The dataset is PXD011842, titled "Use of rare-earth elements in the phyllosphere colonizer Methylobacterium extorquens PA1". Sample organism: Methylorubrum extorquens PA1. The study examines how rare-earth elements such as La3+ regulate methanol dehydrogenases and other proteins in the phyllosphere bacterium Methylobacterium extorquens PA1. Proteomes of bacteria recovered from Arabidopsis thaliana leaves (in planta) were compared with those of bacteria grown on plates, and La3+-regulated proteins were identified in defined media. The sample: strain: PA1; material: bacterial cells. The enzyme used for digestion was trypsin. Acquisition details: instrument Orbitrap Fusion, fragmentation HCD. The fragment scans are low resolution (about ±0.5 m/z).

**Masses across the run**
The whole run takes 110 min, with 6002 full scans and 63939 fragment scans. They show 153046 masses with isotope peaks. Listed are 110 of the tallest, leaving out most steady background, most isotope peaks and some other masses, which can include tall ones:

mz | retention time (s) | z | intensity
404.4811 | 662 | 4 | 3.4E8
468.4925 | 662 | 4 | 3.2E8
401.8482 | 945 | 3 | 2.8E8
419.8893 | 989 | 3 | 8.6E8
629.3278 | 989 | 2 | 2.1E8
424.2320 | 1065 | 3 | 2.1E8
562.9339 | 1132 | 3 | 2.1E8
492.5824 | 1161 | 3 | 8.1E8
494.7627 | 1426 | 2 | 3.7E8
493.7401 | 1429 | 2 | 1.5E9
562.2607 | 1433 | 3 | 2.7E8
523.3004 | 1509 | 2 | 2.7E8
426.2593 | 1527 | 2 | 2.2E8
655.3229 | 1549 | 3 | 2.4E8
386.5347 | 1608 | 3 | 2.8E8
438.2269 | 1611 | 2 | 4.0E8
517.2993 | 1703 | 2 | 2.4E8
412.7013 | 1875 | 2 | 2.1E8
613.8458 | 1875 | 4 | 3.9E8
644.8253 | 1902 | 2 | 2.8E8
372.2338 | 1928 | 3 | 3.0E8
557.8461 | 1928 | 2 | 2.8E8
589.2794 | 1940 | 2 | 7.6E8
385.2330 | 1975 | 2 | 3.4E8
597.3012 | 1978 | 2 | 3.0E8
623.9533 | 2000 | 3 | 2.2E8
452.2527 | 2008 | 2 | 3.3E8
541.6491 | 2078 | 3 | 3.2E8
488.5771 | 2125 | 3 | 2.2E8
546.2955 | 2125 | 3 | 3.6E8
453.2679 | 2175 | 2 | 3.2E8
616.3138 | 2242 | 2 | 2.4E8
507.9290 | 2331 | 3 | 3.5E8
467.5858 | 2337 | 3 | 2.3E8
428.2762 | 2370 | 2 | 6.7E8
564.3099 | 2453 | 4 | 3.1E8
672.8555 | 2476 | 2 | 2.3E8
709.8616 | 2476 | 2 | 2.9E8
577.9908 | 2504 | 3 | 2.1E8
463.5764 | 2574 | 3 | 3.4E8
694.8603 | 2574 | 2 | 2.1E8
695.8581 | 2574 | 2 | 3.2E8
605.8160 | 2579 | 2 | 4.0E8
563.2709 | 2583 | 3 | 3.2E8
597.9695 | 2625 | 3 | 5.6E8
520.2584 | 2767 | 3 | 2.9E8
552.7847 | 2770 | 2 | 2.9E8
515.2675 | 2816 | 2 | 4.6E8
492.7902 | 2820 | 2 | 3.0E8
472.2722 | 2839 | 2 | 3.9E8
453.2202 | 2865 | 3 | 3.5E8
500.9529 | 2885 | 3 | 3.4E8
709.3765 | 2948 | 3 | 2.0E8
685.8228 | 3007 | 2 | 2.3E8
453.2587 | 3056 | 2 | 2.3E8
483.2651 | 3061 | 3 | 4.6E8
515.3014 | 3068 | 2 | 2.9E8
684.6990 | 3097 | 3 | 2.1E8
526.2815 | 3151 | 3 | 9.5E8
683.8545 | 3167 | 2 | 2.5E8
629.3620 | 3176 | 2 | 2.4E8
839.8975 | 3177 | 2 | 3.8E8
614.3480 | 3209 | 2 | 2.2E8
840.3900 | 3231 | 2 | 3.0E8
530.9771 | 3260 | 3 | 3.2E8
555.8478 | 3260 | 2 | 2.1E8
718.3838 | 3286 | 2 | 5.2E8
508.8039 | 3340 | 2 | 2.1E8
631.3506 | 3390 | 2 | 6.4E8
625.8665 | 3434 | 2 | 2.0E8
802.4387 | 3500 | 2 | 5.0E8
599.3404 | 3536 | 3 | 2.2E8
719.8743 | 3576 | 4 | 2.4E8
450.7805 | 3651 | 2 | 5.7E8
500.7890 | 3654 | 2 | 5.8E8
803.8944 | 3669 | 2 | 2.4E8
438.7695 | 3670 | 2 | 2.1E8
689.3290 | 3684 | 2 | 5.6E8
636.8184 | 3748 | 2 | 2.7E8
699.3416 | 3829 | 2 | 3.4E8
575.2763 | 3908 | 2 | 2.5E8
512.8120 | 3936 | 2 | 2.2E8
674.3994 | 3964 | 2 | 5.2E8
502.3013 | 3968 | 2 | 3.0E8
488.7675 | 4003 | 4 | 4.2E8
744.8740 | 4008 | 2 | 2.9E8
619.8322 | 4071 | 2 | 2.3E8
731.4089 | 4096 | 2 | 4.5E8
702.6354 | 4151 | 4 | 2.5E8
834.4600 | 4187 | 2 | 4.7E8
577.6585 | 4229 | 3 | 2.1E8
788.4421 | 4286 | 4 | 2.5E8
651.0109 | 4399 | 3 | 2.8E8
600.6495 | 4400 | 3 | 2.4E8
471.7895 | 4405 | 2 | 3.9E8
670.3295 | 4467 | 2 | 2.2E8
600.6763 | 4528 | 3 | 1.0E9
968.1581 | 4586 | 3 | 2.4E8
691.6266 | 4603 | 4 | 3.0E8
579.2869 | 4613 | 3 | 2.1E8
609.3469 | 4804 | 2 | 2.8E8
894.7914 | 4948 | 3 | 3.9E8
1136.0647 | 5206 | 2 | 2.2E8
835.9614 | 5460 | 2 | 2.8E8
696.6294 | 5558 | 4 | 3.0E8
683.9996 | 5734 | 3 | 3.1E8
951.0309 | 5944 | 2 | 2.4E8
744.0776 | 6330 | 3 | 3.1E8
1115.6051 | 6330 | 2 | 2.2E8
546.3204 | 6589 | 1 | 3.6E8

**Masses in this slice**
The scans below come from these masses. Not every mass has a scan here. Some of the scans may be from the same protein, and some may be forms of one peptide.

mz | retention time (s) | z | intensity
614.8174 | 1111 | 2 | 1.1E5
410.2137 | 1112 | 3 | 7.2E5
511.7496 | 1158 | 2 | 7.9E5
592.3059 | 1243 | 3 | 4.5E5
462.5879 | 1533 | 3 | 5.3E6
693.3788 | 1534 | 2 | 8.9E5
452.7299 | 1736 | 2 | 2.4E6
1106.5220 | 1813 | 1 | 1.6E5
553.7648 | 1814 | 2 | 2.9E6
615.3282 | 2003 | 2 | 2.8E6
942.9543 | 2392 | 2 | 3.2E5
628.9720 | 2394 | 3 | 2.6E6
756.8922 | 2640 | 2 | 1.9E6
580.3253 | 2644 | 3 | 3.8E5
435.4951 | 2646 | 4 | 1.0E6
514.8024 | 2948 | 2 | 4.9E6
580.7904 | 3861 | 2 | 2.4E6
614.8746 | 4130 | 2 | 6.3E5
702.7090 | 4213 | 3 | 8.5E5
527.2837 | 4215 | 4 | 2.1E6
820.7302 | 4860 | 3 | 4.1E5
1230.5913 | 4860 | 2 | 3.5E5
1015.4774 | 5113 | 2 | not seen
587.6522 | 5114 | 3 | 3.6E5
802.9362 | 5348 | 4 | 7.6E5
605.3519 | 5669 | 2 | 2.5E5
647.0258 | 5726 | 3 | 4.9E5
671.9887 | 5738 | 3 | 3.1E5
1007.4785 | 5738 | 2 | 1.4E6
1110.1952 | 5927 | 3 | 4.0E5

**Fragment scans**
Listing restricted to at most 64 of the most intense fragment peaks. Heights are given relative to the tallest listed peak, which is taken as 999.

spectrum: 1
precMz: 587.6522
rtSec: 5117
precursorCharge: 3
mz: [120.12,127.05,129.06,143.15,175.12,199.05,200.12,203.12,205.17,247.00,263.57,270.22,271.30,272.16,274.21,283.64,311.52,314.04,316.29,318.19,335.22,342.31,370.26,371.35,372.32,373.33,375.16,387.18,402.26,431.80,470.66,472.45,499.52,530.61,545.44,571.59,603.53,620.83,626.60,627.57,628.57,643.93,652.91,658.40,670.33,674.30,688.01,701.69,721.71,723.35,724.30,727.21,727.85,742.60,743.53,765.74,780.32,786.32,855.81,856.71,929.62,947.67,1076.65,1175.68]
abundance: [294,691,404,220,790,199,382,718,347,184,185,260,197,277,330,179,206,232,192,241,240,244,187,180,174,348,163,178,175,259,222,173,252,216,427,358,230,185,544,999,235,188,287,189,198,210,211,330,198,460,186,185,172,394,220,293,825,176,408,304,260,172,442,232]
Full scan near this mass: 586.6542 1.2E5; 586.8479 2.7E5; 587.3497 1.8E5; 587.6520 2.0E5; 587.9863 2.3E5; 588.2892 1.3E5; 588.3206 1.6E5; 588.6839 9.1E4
Top hit: AMLAAKVEDMINTVVR (99%)
Protein: M3 family oligoendopeptidase (KEC54_15475, A0AAX3W9E2, Methylorubrum extorquens)
Labelled peaks:
  274.21 y2
  373.33 y3
  701.69 y6
  947.67 y8
  1076.65 y9
  1175.68 y10
  688.01 y12^2
  723.35 y13^2
  780.32 y14^2
  203.12 b2
  316.29 b3
  387.18 b4
  929.62 b9
  175.12 y1 or a2

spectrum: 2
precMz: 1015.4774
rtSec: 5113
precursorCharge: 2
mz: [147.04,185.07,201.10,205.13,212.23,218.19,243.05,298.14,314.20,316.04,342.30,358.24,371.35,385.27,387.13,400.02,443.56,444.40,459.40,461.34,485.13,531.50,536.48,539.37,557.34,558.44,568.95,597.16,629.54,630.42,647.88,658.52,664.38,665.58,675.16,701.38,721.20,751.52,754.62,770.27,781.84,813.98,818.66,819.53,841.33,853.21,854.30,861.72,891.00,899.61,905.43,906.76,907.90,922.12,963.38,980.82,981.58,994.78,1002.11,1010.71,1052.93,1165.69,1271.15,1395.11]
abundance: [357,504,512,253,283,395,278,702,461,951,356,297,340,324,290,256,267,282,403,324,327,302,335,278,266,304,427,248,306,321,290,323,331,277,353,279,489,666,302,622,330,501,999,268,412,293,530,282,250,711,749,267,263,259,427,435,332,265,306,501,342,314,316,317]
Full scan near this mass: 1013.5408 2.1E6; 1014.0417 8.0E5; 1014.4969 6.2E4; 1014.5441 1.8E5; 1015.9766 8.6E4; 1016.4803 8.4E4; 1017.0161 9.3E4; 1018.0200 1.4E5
Top hit: DTVLEAYDAFSPDM(+15.99)AGIAK (99%)
Protein: M3 family oligoendopeptidase (KEC54_15475, A0AAX3W9E2, Methylorubrum extorquens)
Labelled peaks:
  147.04 y1
  218.19 y2
  459.40 y5
  721.20 y7
  818.66 y8
  905.43 y9
  701.38 y13^2
  316.04 b3
  558.44 b5
  629.54 b6
  444.40 y9-H2O^2
  298.14 b3-H2O
  819.53 y8 isotope

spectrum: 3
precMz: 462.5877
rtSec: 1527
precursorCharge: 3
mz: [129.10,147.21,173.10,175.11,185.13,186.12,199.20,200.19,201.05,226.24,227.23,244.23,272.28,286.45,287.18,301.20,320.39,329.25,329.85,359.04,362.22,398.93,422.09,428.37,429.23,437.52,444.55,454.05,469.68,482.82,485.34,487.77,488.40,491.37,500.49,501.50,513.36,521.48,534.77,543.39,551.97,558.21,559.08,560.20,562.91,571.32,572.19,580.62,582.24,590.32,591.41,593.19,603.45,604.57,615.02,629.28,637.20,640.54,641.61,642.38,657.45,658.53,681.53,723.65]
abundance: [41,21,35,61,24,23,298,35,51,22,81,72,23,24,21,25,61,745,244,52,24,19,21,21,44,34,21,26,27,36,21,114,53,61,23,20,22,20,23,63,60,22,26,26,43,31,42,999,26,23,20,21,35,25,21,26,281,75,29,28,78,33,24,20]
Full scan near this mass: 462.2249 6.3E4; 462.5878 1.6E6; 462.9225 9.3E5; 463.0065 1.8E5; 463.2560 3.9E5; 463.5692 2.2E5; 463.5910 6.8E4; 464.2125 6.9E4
Top hit: LLGQTTDPTQRR (99%)
Protein: M3 family oligoendopeptidase (KEC54_15475, A0AAX3W9E2, Methylorubrum extorquens)
Labelled peaks:
  175.11 y1
  657.45 y5
  329.25 y5^2
  487.77 y8^2
  580.62 y10^2
  637.20 y11^2
  227.23 b2
  513.36 b5
  199.20 a2
  658.53 y5 isotope

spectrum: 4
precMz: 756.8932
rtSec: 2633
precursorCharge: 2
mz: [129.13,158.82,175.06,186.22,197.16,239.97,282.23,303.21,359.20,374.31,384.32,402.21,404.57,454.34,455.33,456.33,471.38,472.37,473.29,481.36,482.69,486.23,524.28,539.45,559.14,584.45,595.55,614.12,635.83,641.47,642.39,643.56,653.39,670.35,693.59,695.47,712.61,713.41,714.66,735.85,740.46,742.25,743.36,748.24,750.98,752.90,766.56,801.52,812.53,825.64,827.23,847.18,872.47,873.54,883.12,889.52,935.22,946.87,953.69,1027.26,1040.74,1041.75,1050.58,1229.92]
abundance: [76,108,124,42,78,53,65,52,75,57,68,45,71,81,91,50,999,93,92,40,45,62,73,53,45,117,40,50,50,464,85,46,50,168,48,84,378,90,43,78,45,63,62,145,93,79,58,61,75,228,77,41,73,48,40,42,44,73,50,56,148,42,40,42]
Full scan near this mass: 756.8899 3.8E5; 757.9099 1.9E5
Top hit: SAENASQLAGLPAQR (99%)
Protein: ATPase (KEC54_26520, A0AAX3WGS0, Methylorubrum extorquens)
Labelled peaks:
  175.06 y1
  303.21 y2
  471.38 y4
  584.45 y5
  641.47 y6
  712.61 y7
  825.64 y8
  953.69 y9
  1040.74 y10
  402.21 b4
  801.52 b8
  872.47 b9
  454.34 y4-NH3
  695.47 y7-NH3
  384.32 b4-H2O
  455.33 b5-H2O
  670.35 b7-H2O
  748.24 prec-H2O^2
  472.37 y4 isotope
  642.39 y6 isotope
  873.54 b9 isotope
  1041.75 y10 isotope

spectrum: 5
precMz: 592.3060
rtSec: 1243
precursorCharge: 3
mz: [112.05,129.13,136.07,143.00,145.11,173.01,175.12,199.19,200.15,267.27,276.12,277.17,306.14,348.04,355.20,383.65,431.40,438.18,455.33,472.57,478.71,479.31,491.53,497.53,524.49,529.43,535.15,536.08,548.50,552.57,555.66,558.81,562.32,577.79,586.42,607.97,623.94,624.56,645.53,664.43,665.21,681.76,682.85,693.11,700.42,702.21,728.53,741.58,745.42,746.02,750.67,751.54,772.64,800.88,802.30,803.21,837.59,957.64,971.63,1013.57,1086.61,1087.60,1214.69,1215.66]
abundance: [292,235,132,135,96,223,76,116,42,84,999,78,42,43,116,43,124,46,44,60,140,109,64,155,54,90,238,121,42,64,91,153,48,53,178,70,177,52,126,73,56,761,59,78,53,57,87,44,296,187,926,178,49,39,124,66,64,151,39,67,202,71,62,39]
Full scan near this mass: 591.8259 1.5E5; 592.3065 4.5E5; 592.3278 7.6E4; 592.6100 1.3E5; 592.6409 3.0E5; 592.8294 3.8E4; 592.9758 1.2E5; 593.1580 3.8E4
Top hit: TALKDAQADRNSIDTR (99%)
Protein: ATPase (KEC54_26520, A0AAX3WGS0, Methylorubrum extorquens)
Labelled peaks:
  175.12 y1
  276.12 y2
  431.40 y7^2
  524.49 y9^2
  623.94 y11^2
  681.76 y12^2
  745.42 y13^2
  497.53 y13^3
  802.30 y14^2
  535.15 y14^3
  837.59 y15^2
  558.81 y15^3
  173.01 b2
  529.43 b5
  728.53 b7
  693.11 b13^2
  750.67 b14^2
  800.88 b15^2
  145.11 a2
  700.42 a7
  586.42 prec-H2O^3

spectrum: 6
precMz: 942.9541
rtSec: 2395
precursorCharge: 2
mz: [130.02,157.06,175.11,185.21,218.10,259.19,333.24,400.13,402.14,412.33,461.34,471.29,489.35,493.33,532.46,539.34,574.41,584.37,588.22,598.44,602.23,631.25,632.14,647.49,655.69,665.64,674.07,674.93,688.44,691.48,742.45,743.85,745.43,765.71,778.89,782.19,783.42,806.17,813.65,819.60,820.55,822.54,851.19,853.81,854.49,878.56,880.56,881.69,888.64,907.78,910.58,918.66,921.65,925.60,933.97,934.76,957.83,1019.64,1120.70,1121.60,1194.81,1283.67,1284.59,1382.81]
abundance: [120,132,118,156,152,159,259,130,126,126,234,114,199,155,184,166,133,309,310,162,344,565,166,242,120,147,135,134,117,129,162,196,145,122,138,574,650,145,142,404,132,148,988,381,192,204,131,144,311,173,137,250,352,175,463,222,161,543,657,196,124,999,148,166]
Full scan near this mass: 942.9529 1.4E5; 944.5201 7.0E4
Top hit: AIGC(+57.02)TVYTTVGDDAKGEK (99%)
Protein: Zinc-binding dehydrogenase (KEC54_26065, A0AAX3WEH0, Methylorubrum extorquens)
Labelled peaks:
  333.24 y3
  461.34 y4
  532.46 y5
  647.49 y6
  819.60 y8
  918.66 y9
  1019.64 y10
  1120.70 y11
  1283.67 y12
  1382.81 y13
  742.45 y14^2
  822.54 y15^2
  851.19 y16^2
  907.78 y17^2
  185.21 b2
  402.14 b4
  602.23 b6
  765.71 b7
  259.19 y2-NH3
  745.43 y7-NH3
  584.37 b6-H2O
  574.41 a6
  933.97 prec-H2O^2
  820.55 y8 isotope
  1121.60 y11 isotope
  1284.59 y12 isotope

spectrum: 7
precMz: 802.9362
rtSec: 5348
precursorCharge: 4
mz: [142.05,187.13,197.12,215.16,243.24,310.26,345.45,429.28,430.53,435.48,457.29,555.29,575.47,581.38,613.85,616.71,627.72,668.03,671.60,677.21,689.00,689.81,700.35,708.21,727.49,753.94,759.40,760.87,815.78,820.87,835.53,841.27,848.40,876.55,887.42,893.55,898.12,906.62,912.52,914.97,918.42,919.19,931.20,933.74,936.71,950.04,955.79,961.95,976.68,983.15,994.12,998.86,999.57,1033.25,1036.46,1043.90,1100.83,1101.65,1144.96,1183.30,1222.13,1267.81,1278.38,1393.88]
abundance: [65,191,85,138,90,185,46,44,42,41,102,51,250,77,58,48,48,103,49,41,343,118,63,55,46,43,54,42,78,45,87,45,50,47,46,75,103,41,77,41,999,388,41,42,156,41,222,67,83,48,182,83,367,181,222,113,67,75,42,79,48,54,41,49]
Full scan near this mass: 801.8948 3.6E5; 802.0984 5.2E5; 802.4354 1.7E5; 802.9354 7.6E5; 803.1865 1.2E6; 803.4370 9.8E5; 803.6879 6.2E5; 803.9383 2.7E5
Top hit: LTLEPTLNKLVDSDGAVRQEAAQALGETLR (90%)
Protein: M3 family oligoendopeptidase (KEC54_15475, A0AAX3W9E2, Methylorubrum extorquens)
Labelled peaks:
  575.47 y5
  759.40 y7
  887.42 y8
  835.53 y16^2
  936.71 y18^2
  994.12 y19^2
  1043.90 y20^2
  918.42 y26^3
  998.86 y28^3
  215.16 b2
  457.29 b4
  898.12 b26^3
  197.12 b2-H2O
  310.26 b3-H2O
  187.13 a2
  429.28 a4

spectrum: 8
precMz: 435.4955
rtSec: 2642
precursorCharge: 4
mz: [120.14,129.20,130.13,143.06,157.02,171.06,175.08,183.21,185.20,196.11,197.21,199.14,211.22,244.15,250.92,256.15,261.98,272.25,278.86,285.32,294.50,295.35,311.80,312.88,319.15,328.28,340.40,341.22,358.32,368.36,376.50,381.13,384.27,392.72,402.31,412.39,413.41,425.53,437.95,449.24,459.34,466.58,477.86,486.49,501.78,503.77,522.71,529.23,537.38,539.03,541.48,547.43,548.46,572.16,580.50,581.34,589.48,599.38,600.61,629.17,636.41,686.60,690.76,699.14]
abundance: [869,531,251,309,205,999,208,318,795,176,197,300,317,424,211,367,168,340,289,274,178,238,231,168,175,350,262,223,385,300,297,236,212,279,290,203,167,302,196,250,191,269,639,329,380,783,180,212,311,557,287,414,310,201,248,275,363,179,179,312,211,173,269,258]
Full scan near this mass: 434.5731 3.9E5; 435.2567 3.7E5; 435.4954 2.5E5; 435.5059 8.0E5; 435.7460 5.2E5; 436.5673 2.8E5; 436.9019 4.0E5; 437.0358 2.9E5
Top hit: VVGLNPSAAELVHAHPK (99%)
Protein: histidine kinase (KEC54_14475, A0AAX3WM98, Methylorubrum extorquens)
Labelled peaks:
  244.15 y2
  381.13 y3
  589.48 y5
  295.35 y5^2
  501.78 y9^2
  358.32 y10^3
  629.17 y12^2
  547.43 y16^3
  199.14 b2
  256.15 b3
  171.06 a2
  580.50 y11^2 or b6

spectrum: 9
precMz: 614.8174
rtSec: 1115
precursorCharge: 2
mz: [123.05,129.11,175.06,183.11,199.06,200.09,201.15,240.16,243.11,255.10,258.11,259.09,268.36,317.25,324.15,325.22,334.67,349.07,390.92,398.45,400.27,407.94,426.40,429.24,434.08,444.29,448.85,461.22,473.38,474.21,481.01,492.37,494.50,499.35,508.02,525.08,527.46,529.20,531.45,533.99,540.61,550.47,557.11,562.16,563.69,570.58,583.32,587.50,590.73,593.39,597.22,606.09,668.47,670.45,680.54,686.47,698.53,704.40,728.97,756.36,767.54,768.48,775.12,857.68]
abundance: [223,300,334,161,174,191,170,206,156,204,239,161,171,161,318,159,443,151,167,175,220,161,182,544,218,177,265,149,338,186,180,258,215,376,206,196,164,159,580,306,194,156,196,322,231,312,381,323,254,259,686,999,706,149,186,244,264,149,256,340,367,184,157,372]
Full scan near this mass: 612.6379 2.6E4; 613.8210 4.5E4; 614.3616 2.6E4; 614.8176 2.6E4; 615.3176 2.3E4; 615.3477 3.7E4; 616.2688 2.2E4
Top hit: SGTSEVHGVTVR (99%)
Protein: histidine kinase (KEC54_14475, A0AAX3WM98, Methylorubrum extorquens)
Labelled peaks:
  175.06 y1
  531.45 y5
  668.47 y6
  334.67 y6^2
  767.54 y7
  448.85 y8^2
  492.37 y9^2
  698.53 b7
  444.29 b5-H2O
  606.09 prec-H2O^2
  768.48 y7 isotope

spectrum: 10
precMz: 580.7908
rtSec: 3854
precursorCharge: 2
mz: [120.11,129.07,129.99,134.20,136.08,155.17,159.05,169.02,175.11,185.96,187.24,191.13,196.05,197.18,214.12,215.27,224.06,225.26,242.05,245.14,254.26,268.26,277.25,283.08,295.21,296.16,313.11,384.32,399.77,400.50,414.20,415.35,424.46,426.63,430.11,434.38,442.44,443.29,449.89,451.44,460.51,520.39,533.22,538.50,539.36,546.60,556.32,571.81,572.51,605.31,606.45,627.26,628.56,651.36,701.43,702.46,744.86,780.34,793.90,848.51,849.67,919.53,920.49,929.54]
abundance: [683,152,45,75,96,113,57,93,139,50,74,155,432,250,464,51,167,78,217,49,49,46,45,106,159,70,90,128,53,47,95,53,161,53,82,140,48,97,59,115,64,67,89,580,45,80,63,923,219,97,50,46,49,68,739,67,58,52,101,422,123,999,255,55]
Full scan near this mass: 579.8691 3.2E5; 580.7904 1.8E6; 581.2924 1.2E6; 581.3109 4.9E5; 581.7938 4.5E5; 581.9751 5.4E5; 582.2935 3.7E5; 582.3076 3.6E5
Top hit: QIAFYSFER (99%)
Protein: M3 family oligoendopeptidase (KEC54_15475, A0AAX3W9E2, Methylorubrum extorquens)
Labelled peaks:
  175.11 y1
  451.44 y3
  538.50 y4
  701.43 y5
  848.51 y6
  919.53 y7
  242.05 b2
  313.11 b3
  434.38 y3-NH3
  520.39 y4-H2O
  224.06 b2-H2O
  295.21 b3-H2O
  442.44 b4-H2O
  443.29 b4-NH3
  605.31 b5-H2O
  214.12 a2
  571.81 prec-H2O^2
  120.11 imm. F
  136.08 imm. Y
  539.36 y4 isotope
  702.46 y5 isotope
  849.67 y6 isotope
  920.49 y7 isotope

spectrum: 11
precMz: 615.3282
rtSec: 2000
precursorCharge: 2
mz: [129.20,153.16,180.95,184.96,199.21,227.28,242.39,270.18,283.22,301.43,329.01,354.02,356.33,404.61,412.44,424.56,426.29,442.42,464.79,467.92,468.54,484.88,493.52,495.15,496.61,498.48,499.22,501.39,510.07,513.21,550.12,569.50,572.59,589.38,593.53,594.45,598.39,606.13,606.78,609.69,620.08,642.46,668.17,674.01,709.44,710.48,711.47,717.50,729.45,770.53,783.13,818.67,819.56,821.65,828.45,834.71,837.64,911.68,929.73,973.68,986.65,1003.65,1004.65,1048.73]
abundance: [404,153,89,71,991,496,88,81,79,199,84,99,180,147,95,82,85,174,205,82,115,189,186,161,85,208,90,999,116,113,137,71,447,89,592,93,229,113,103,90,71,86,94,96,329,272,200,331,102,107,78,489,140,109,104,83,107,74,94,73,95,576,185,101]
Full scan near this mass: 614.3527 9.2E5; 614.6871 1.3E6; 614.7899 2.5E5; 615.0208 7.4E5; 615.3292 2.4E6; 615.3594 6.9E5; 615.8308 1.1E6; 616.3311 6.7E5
Top hit: LLGQTTDPTQR (99%)
Protein: M3 family oligoendopeptidase (KEC54_15475, A0AAX3W9E2, Methylorubrum extorquens)
Labelled peaks:
  501.39 y4
  717.50 y6
  818.67 y7
  1003.65 y9
  227.28 b2
  412.44 b4
  729.45 b7
  598.39 y5-H2O
  199.21 a2
  819.56 y7 isotope
  1004.65 y9 isotope

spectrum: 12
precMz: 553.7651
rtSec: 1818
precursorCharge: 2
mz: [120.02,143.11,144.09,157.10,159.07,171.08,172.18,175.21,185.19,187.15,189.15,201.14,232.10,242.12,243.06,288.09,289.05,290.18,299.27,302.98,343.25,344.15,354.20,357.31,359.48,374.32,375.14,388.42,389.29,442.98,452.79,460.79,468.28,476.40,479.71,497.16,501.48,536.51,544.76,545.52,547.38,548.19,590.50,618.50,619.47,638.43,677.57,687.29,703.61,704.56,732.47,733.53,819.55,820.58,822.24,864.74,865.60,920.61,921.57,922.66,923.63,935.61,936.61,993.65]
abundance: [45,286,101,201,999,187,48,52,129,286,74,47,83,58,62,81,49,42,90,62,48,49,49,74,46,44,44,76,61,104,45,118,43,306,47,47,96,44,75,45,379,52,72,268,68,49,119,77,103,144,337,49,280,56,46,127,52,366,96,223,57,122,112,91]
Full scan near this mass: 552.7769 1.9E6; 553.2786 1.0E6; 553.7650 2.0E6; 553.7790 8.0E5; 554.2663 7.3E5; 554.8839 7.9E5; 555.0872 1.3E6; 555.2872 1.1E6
Top hit: SVTSNAAWDR (99%)
Protein: M3 family oligoendopeptidase (KEC54_15475, A0AAX3W9E2, Methylorubrum extorquens)
Labelled peaks:
  175.21 y1
  476.40 y3
  547.38 y4
  618.50 y5
  732.47 y6
  819.55 y7
  920.61 y8
  460.79 y8^2
  187.15 b2
  501.48 y9-H2O^2
  357.31 b4-H2O
  548.19 y4 isotope
  619.47 y5 isotope
  733.53 y6 isotope
  820.58 y7 isotope
  921.57 y8 isotope

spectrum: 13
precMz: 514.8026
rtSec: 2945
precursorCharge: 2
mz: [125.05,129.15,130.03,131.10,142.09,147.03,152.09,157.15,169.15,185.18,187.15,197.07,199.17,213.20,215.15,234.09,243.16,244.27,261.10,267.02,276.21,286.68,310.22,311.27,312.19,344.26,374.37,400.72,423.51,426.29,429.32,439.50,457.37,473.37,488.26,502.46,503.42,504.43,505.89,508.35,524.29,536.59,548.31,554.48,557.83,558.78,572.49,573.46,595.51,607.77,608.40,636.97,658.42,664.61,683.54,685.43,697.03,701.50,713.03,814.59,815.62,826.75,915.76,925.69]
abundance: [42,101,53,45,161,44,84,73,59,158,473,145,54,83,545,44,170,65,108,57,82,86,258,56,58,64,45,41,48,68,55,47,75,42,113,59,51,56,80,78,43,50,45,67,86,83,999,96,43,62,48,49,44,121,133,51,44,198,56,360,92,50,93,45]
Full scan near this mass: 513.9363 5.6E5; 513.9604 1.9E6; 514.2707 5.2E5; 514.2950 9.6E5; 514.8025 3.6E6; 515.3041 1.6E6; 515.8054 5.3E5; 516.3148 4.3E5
Top hit: LTLEPTLNK (99%)
Protein: M3 family oligoendopeptidase (KEC54_15475, A0AAX3W9E2, Methylorubrum extorquens)
Labelled peaks:
  147.03 y1
  261.10 y2
  374.37 y3
  572.49 y5
  286.68 y5^2
  701.50 y6
  814.59 y7
  915.76 y8
  215.15 b2
  129.15 y1-H2O
  243.16 y2-H2O
  683.54 y6-H2O
  197.07 b2-H2O
  310.22 b3-H2O
  439.50 b4-H2O
  187.15 a2
  505.89 prec-H2O^2
  573.46 y5 isotope
  815.62 y7 isotope

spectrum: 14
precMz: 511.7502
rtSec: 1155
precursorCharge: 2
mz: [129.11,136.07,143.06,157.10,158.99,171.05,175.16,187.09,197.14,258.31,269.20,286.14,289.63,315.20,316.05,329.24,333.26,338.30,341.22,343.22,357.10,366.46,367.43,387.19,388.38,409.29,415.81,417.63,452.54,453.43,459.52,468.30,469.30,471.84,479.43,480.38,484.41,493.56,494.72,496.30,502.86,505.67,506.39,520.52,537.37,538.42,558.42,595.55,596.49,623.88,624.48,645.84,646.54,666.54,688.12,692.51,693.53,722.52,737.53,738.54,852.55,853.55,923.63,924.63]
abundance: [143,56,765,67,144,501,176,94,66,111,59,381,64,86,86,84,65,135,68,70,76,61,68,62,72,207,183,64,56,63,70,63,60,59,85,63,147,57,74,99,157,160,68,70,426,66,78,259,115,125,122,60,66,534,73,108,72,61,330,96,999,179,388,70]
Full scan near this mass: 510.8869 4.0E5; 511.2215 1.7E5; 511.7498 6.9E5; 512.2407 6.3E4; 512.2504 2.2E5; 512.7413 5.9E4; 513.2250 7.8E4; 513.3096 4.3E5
Top hit: VADAEQAYR (99%)
Protein: ATPase (KEC54_26520, A0AAX3WGS0, Methylorubrum extorquens)
Labelled peaks:
  175.16 y1
  338.30 y2
  409.29 y3
  537.37 y4
  666.54 y5
  737.53 y6
  852.55 y7
  923.63 y8
  171.05 b2
  286.14 b3
  357.10 b4
  468.30 b5-H2O
  143.06 a2
  258.31 a3
  329.24 a4
  502.86 prec-H2O^2
  136.07 imm. Y
  538.42 y4 isotope
  738.54 y6 isotope
  853.55 y7 isotope
  924.63 y8 isotope

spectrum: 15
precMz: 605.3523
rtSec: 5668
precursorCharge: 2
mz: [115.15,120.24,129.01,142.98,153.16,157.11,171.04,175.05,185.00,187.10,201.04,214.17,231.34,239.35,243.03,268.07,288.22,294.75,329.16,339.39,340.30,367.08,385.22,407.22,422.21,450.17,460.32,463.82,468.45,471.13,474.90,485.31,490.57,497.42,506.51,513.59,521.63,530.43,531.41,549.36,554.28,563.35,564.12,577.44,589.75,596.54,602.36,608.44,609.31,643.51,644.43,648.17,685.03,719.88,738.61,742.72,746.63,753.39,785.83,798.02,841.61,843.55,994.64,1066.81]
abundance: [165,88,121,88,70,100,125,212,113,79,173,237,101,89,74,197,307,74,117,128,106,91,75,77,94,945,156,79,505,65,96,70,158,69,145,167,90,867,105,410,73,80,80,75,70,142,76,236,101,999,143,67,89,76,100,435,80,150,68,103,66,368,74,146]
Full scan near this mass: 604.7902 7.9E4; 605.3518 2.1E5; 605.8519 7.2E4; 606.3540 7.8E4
Top hit: (-17.03)-QAALTVLGNAIR (99%)
Protein: histidine kinase (KEC54_14475, A0AAX3WM98, Methylorubrum extorquens)
Labelled peaks:
  175.05 y1
  288.22 y2
  530.43 y5
  643.51 y6
  742.72 y7
  843.55 y8
  367.08 b4
  468.45 b5
  157.11 y1-H2O
  450.17 b5-H2O
  549.36 b6-H2O
  339.39 a4
  596.54 prec-H2O^2
  531.41 y5 isotope
  644.43 y6 isotope

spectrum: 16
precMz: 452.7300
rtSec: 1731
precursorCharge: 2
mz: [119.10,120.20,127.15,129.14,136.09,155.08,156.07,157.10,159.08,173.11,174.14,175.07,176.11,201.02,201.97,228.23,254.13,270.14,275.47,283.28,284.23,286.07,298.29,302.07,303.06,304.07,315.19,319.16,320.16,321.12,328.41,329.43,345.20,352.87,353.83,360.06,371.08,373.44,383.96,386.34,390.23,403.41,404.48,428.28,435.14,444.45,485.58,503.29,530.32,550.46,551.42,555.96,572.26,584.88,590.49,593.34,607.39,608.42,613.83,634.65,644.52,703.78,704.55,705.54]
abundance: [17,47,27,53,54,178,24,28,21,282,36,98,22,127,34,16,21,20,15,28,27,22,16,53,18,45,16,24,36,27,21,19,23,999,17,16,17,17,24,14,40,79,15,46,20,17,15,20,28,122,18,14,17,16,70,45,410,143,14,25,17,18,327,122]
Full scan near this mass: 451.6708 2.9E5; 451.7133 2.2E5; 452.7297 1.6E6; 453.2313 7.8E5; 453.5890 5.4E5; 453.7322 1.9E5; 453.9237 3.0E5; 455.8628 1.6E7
Top hit: AEPGFVER (95%)
Protein: M3 family oligoendopeptidase (KEC54_15475, A0AAX3W9E2, Methylorubrum extorquens)
Labelled peaks:
  175.07 y1
  403.41 y3
  550.46 y4
  607.39 y5
  704.55 y6
  352.87 y6^2
  201.02 b2
  157.10 y1-H2O
  173.11 a2
  120.20 imm. F
  404.48 y3 isotope
  551.42 y4 isotope
  608.42 y5 isotope
  705.54 y6 isotope

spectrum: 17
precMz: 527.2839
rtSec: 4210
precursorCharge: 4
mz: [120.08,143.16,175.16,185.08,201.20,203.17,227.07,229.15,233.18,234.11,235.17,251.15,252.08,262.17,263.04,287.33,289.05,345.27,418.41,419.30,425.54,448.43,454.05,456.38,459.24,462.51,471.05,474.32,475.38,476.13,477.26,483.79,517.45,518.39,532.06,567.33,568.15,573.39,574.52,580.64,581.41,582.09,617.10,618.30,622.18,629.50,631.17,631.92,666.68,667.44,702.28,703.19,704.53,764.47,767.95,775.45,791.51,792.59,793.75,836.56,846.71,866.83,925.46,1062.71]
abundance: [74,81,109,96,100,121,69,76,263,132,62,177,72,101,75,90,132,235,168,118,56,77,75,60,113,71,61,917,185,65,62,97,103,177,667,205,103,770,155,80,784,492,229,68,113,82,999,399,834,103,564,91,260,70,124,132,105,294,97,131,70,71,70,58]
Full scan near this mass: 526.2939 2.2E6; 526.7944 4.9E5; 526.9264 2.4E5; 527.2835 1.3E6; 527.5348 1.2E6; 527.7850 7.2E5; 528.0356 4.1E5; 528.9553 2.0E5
Top hit: HLSNRVEPEVVAAMVEAVR (99%)
Protein: M3 family oligoendopeptidase (KEC54_15475, A0AAX3W9E2, Methylorubrum extorquens)
Labelled peaks:
  175.16 y1
  345.27 y3
  474.32 y4
  573.39 y5
  287.33 y5^2
  704.53 y6
  775.45 y7
  251.15 b2
  836.56 b7
  1062.71 b9
  532.06 b9^2
  581.41 b10^2
  631.17 b11^2
  666.68 b12^2
  702.28 b13^2
  456.38 y4-H2O
  233.18 b2-H2O
  475.38 y4 isotope
  574.52 y5 isotope

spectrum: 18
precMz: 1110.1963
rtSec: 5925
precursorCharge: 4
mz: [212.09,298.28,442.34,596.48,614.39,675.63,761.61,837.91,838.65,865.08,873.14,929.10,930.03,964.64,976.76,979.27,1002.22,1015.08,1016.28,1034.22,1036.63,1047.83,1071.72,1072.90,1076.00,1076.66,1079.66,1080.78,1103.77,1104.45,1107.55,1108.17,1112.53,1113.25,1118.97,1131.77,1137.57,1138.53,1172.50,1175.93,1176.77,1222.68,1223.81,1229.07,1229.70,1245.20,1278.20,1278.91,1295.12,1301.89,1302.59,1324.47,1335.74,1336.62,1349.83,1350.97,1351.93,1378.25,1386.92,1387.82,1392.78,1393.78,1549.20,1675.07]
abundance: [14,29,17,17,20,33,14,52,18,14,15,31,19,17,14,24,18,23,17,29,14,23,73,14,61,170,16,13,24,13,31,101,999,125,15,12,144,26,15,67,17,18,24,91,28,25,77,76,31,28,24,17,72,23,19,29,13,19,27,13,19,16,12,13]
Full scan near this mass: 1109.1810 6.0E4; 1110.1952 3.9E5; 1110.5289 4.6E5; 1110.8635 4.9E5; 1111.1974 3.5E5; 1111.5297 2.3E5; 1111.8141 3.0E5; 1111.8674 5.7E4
Top hit: no confident match

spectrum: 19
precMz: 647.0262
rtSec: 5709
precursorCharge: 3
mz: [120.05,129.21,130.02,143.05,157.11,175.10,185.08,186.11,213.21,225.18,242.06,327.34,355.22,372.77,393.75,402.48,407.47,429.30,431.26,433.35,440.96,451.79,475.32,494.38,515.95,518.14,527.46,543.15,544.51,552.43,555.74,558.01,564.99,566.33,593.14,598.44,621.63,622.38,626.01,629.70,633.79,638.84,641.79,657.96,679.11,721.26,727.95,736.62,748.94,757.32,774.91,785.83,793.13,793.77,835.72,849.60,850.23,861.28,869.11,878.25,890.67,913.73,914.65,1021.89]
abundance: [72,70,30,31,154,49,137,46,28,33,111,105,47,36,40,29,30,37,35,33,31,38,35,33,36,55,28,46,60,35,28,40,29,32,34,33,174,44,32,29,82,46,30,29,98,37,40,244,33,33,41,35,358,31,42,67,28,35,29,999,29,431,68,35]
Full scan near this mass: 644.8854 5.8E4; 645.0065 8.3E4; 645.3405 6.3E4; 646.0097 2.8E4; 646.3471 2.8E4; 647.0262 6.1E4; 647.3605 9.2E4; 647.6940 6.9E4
Top hit: IAGLIDDLRDLAEIQAGR (99%)
Protein: histidine kinase (KEC54_14475, A0AAX3WM98, Methylorubrum extorquens)
Labelled peaks:
  175.10 y1
  431.26 y4
  564.99 y10^2
  621.63 y11^2
  679.11 y12^2
  736.62 y13^2
  793.13 y14^2
  849.60 y15^2
  878.25 y16^2
  913.73 y17^2
  185.08 b2
  242.06 b3
  355.22 b4
  598.44 b11^2
  633.79 b12^2
  157.11 a2 or y1-H2O

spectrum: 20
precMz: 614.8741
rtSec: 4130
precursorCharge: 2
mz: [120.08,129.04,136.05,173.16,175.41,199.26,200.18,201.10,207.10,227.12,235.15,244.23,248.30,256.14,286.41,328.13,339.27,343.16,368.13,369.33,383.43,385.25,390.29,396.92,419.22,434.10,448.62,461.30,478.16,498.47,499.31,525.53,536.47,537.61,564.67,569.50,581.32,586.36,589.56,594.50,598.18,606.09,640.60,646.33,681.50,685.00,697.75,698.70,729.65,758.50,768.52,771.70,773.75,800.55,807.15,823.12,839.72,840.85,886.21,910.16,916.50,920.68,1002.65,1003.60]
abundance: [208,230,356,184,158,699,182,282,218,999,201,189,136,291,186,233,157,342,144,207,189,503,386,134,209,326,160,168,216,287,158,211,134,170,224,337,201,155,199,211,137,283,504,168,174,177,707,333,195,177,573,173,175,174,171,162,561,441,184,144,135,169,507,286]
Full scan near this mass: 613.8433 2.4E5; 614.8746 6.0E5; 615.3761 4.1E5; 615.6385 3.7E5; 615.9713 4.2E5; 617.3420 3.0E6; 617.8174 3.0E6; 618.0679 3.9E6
Top hit: ILYAAGAALPLR (99%)
Protein: histidine kinase (KEC54_14475, A0AAX3WM98, Methylorubrum extorquens)
Labelled peaks:
  175.41 y1
  385.25 y3
  498.47 y4
  569.50 y5
  640.60 y6
  697.75 y7
  768.52 y8
  839.72 y9
  1002.65 y10
  227.12 b2
  390.29 b3
  461.30 b4
  589.56 b6
  199.26 a2
  606.09 prec-H2O^2
  136.05 imm. Y
  698.70 y7 isotope
  1003.60 y10 isotope

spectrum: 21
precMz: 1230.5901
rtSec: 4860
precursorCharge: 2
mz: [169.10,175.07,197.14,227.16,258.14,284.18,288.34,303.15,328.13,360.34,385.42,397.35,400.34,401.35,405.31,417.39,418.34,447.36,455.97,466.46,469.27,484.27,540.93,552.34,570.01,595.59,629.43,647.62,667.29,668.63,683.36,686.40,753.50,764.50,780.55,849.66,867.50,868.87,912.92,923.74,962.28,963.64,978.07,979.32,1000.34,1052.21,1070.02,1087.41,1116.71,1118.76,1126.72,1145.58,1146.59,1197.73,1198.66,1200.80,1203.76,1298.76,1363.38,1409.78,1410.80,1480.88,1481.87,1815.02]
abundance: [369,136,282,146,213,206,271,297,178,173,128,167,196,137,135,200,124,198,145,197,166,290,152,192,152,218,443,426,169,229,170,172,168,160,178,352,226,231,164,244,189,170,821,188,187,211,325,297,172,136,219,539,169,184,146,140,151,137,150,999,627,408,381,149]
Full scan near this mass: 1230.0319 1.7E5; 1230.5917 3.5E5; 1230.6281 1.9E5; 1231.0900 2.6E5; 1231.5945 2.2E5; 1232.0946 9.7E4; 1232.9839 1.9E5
Top hit: SLSPVYGYIAPDAPAEAYYEQR (99%)
Protein: Uncharacterized protein (KEC54_16815, A0AAX3WBB8, Methylorubrum extorquens)
Labelled peaks:
  175.07 y1
  303.15 y2
  595.59 y4
  1126.72 y9
  1197.73 y10
  1409.78 y12
  1480.88 y13
  1087.41 y19^2
  288.34 b3
  385.42 b4
  484.27 b5
  647.62 b6
  867.50 b8
  466.46 b5-H2O
  629.43 b6-H2O
  686.40 b7-H2O
  849.66 b8-H2O
  1198.66 y10 isotope
  1410.80 y12 isotope
  1481.87 y13 isotope

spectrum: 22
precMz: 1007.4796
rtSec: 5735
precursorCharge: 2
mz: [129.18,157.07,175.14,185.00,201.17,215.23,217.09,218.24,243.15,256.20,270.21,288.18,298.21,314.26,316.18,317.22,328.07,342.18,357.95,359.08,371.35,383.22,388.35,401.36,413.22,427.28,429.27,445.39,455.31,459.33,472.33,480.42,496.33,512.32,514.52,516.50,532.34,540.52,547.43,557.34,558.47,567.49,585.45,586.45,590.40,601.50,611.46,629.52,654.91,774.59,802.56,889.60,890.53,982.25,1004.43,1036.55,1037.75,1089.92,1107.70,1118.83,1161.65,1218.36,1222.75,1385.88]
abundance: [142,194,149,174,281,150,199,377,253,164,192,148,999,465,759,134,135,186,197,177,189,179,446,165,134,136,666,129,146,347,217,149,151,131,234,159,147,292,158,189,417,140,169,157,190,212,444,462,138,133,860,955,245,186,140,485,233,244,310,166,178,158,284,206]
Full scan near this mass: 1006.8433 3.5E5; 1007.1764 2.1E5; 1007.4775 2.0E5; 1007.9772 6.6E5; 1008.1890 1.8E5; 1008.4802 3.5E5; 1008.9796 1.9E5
Compared with scan 2, the neutral mass is about 16.00 Da lighter. The peaks in common include that scan's b3, b5, b6, y2 and y5. Moved by the same mass: scan 2's y8 to 802.56, y9 to 889.60.
Top hit: DTVLEAYDAFSPDMAGIAK (99%)
Protein: M3 family oligoendopeptidase (KEC54_15475, A0AAX3W9E2, Methylorubrum extorquens)
Labelled peaks:
  218.24 y2
  388.35 y4
  459.33 y5
  590.40 y6
  802.56 y8
  889.60 y9
  445.39 y9^2
  1036.55 y10
  1107.70 y11
  1222.75 y12
  1385.88 y13
  217.09 b2
  316.18 b3
  429.27 b4
  558.47 b5
  629.52 b6
  129.18 y1-H2O
  201.17 y2-NH3
  371.35 y4-NH3
  298.21 b3-H2O
  540.52 b5-H2O
  611.46 b6-H2O
  774.59 b7-H2O
  288.18 a3
  401.36 a4
  601.50 a6
  890.53 y9 isotope

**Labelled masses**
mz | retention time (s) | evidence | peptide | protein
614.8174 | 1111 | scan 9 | SGTSEVHGVTVR | histidine kinase (A0AAX3WM98)
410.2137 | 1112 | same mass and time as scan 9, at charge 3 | SGTSEVHGVTVR | histidine kinase (A0AAX3WM98)
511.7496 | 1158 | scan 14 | VADAEQAYR | ATPase (A0AAX3WGS0)
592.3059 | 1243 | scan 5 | TALKDAQADRNSIDTR | ATPase (A0AAX3WGS0)
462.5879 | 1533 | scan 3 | LLGQTTDPTQRR | M3 family oligoendopeptidase (A0AAX3W9E2)
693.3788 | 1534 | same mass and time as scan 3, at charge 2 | LLGQTTDPTQRR | M3 family oligoendopeptidase (A0AAX3W9E2)
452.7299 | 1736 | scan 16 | AEPGFVER | M3 family oligoendopeptidase (A0AAX3W9E2)
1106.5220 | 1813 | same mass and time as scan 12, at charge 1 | SVTSNAAWDR | M3 family oligoendopeptidase (A0AAX3W9E2)
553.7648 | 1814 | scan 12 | SVTSNAAWDR | M3 family oligoendopeptidase (A0AAX3W9E2)
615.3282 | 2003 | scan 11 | LLGQTTDPTQR | M3 family oligoendopeptidase (A0AAX3W9E2)
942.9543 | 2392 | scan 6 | AIGC(+57.02)TVYTTVGDDAKGEK | Zinc-binding dehydrogenase (A0AAX3WEH0)
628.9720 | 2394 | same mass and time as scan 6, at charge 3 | AIGC(+57.02)TVYTTVGDDAKGEK | Zinc-binding dehydrogenase (A0AAX3WEH0)
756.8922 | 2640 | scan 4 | SAENASQLAGLPAQR | ATPase (A0AAX3WGS0)
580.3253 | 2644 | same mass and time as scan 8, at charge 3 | VVGLNPSAAELVHAHPK | histidine kinase (A0AAX3WM98)
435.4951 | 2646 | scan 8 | VVGLNPSAAELVHAHPK | histidine kinase (A0AAX3WM98)
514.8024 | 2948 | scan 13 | LTLEPTLNK | M3 family oligoendopeptidase (A0AAX3W9E2)
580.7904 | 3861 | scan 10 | QIAFYSFER | M3 family oligoendopeptidase (A0AAX3W9E2)
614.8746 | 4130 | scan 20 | ILYAAGAALPLR | histidine kinase (A0AAX3WM98)
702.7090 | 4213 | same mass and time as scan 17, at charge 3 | HLSNRVEPEVVAAMVEAVR | M3 family oligoendopeptidase (A0AAX3W9E2)
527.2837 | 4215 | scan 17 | HLSNRVEPEVVAAMVEAVR | M3 family oligoendopeptidase (A0AAX3W9E2)
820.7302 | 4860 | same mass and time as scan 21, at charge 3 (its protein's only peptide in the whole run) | SLSPVYGYIAPDAPAEAYYEQR | Uncharacterized protein (A0AAX3WBB8) (rests on one peptide)
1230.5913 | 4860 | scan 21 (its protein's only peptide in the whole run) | SLSPVYGYIAPDAPAEAYYEQR | Uncharacterized protein (A0AAX3WBB8) (rests on one peptide)
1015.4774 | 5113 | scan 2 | DTVLEAYDAFSPDM(+15.99)AGIAK | M3 family oligoendopeptidase (A0AAX3W9E2)
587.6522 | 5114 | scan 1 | AMLAAKVEDMINTVVR | M3 family oligoendopeptidase (A0AAX3W9E2)
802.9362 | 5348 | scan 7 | LTLEPTLNKLVDSDGAVRQEAAQALGETLR | M3 family oligoendopeptidase (A0AAX3W9E2)
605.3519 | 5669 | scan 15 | (-17.03)-QAALTVLGNAIR | histidine kinase (A0AAX3WM98)
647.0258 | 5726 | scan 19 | IAGLIDDLRDLAEIQAGR | histidine kinase (A0AAX3WM98)
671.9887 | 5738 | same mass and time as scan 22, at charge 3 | DTVLEAYDAFSPDMAGIAK | M3 family oligoendopeptidase (A0AAX3W9E2)
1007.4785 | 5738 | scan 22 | DTVLEAYDAFSPDMAGIAK | M3 family oligoendopeptidase (A0AAX3W9E2)
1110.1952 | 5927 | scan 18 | unknown | -

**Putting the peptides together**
- Scans 1, 2, 3, 7, 10, 11, 12, 13, 16, 17 and 22: 10 peptides of M3 family oligoendopeptidase (KEC54_15475, A0AAX3W9E2, Methylorubrum extorquens). These scans cover residues 194-203, 221-250, 284-302, 349-367, 457-493 and 568-575 of its 625 residues.
- Scans 4, 5 and 14: 3 peptides of ATPase (KEC54_26520, A0AAX3WGS0, Methylorubrum extorquens). These scans cover residues 153-168, 190-204 and 269-277 of its 412 residues.
- Scans 8, 9, 15, 19 and 20: 5 peptides of histidine kinase (KEC54_14475, A0AAX3WM98, Methylorubrum extorquens). These scans cover residues 50-61, 510-526, 555-566, 673-690 and 742-753 of its 846 residues.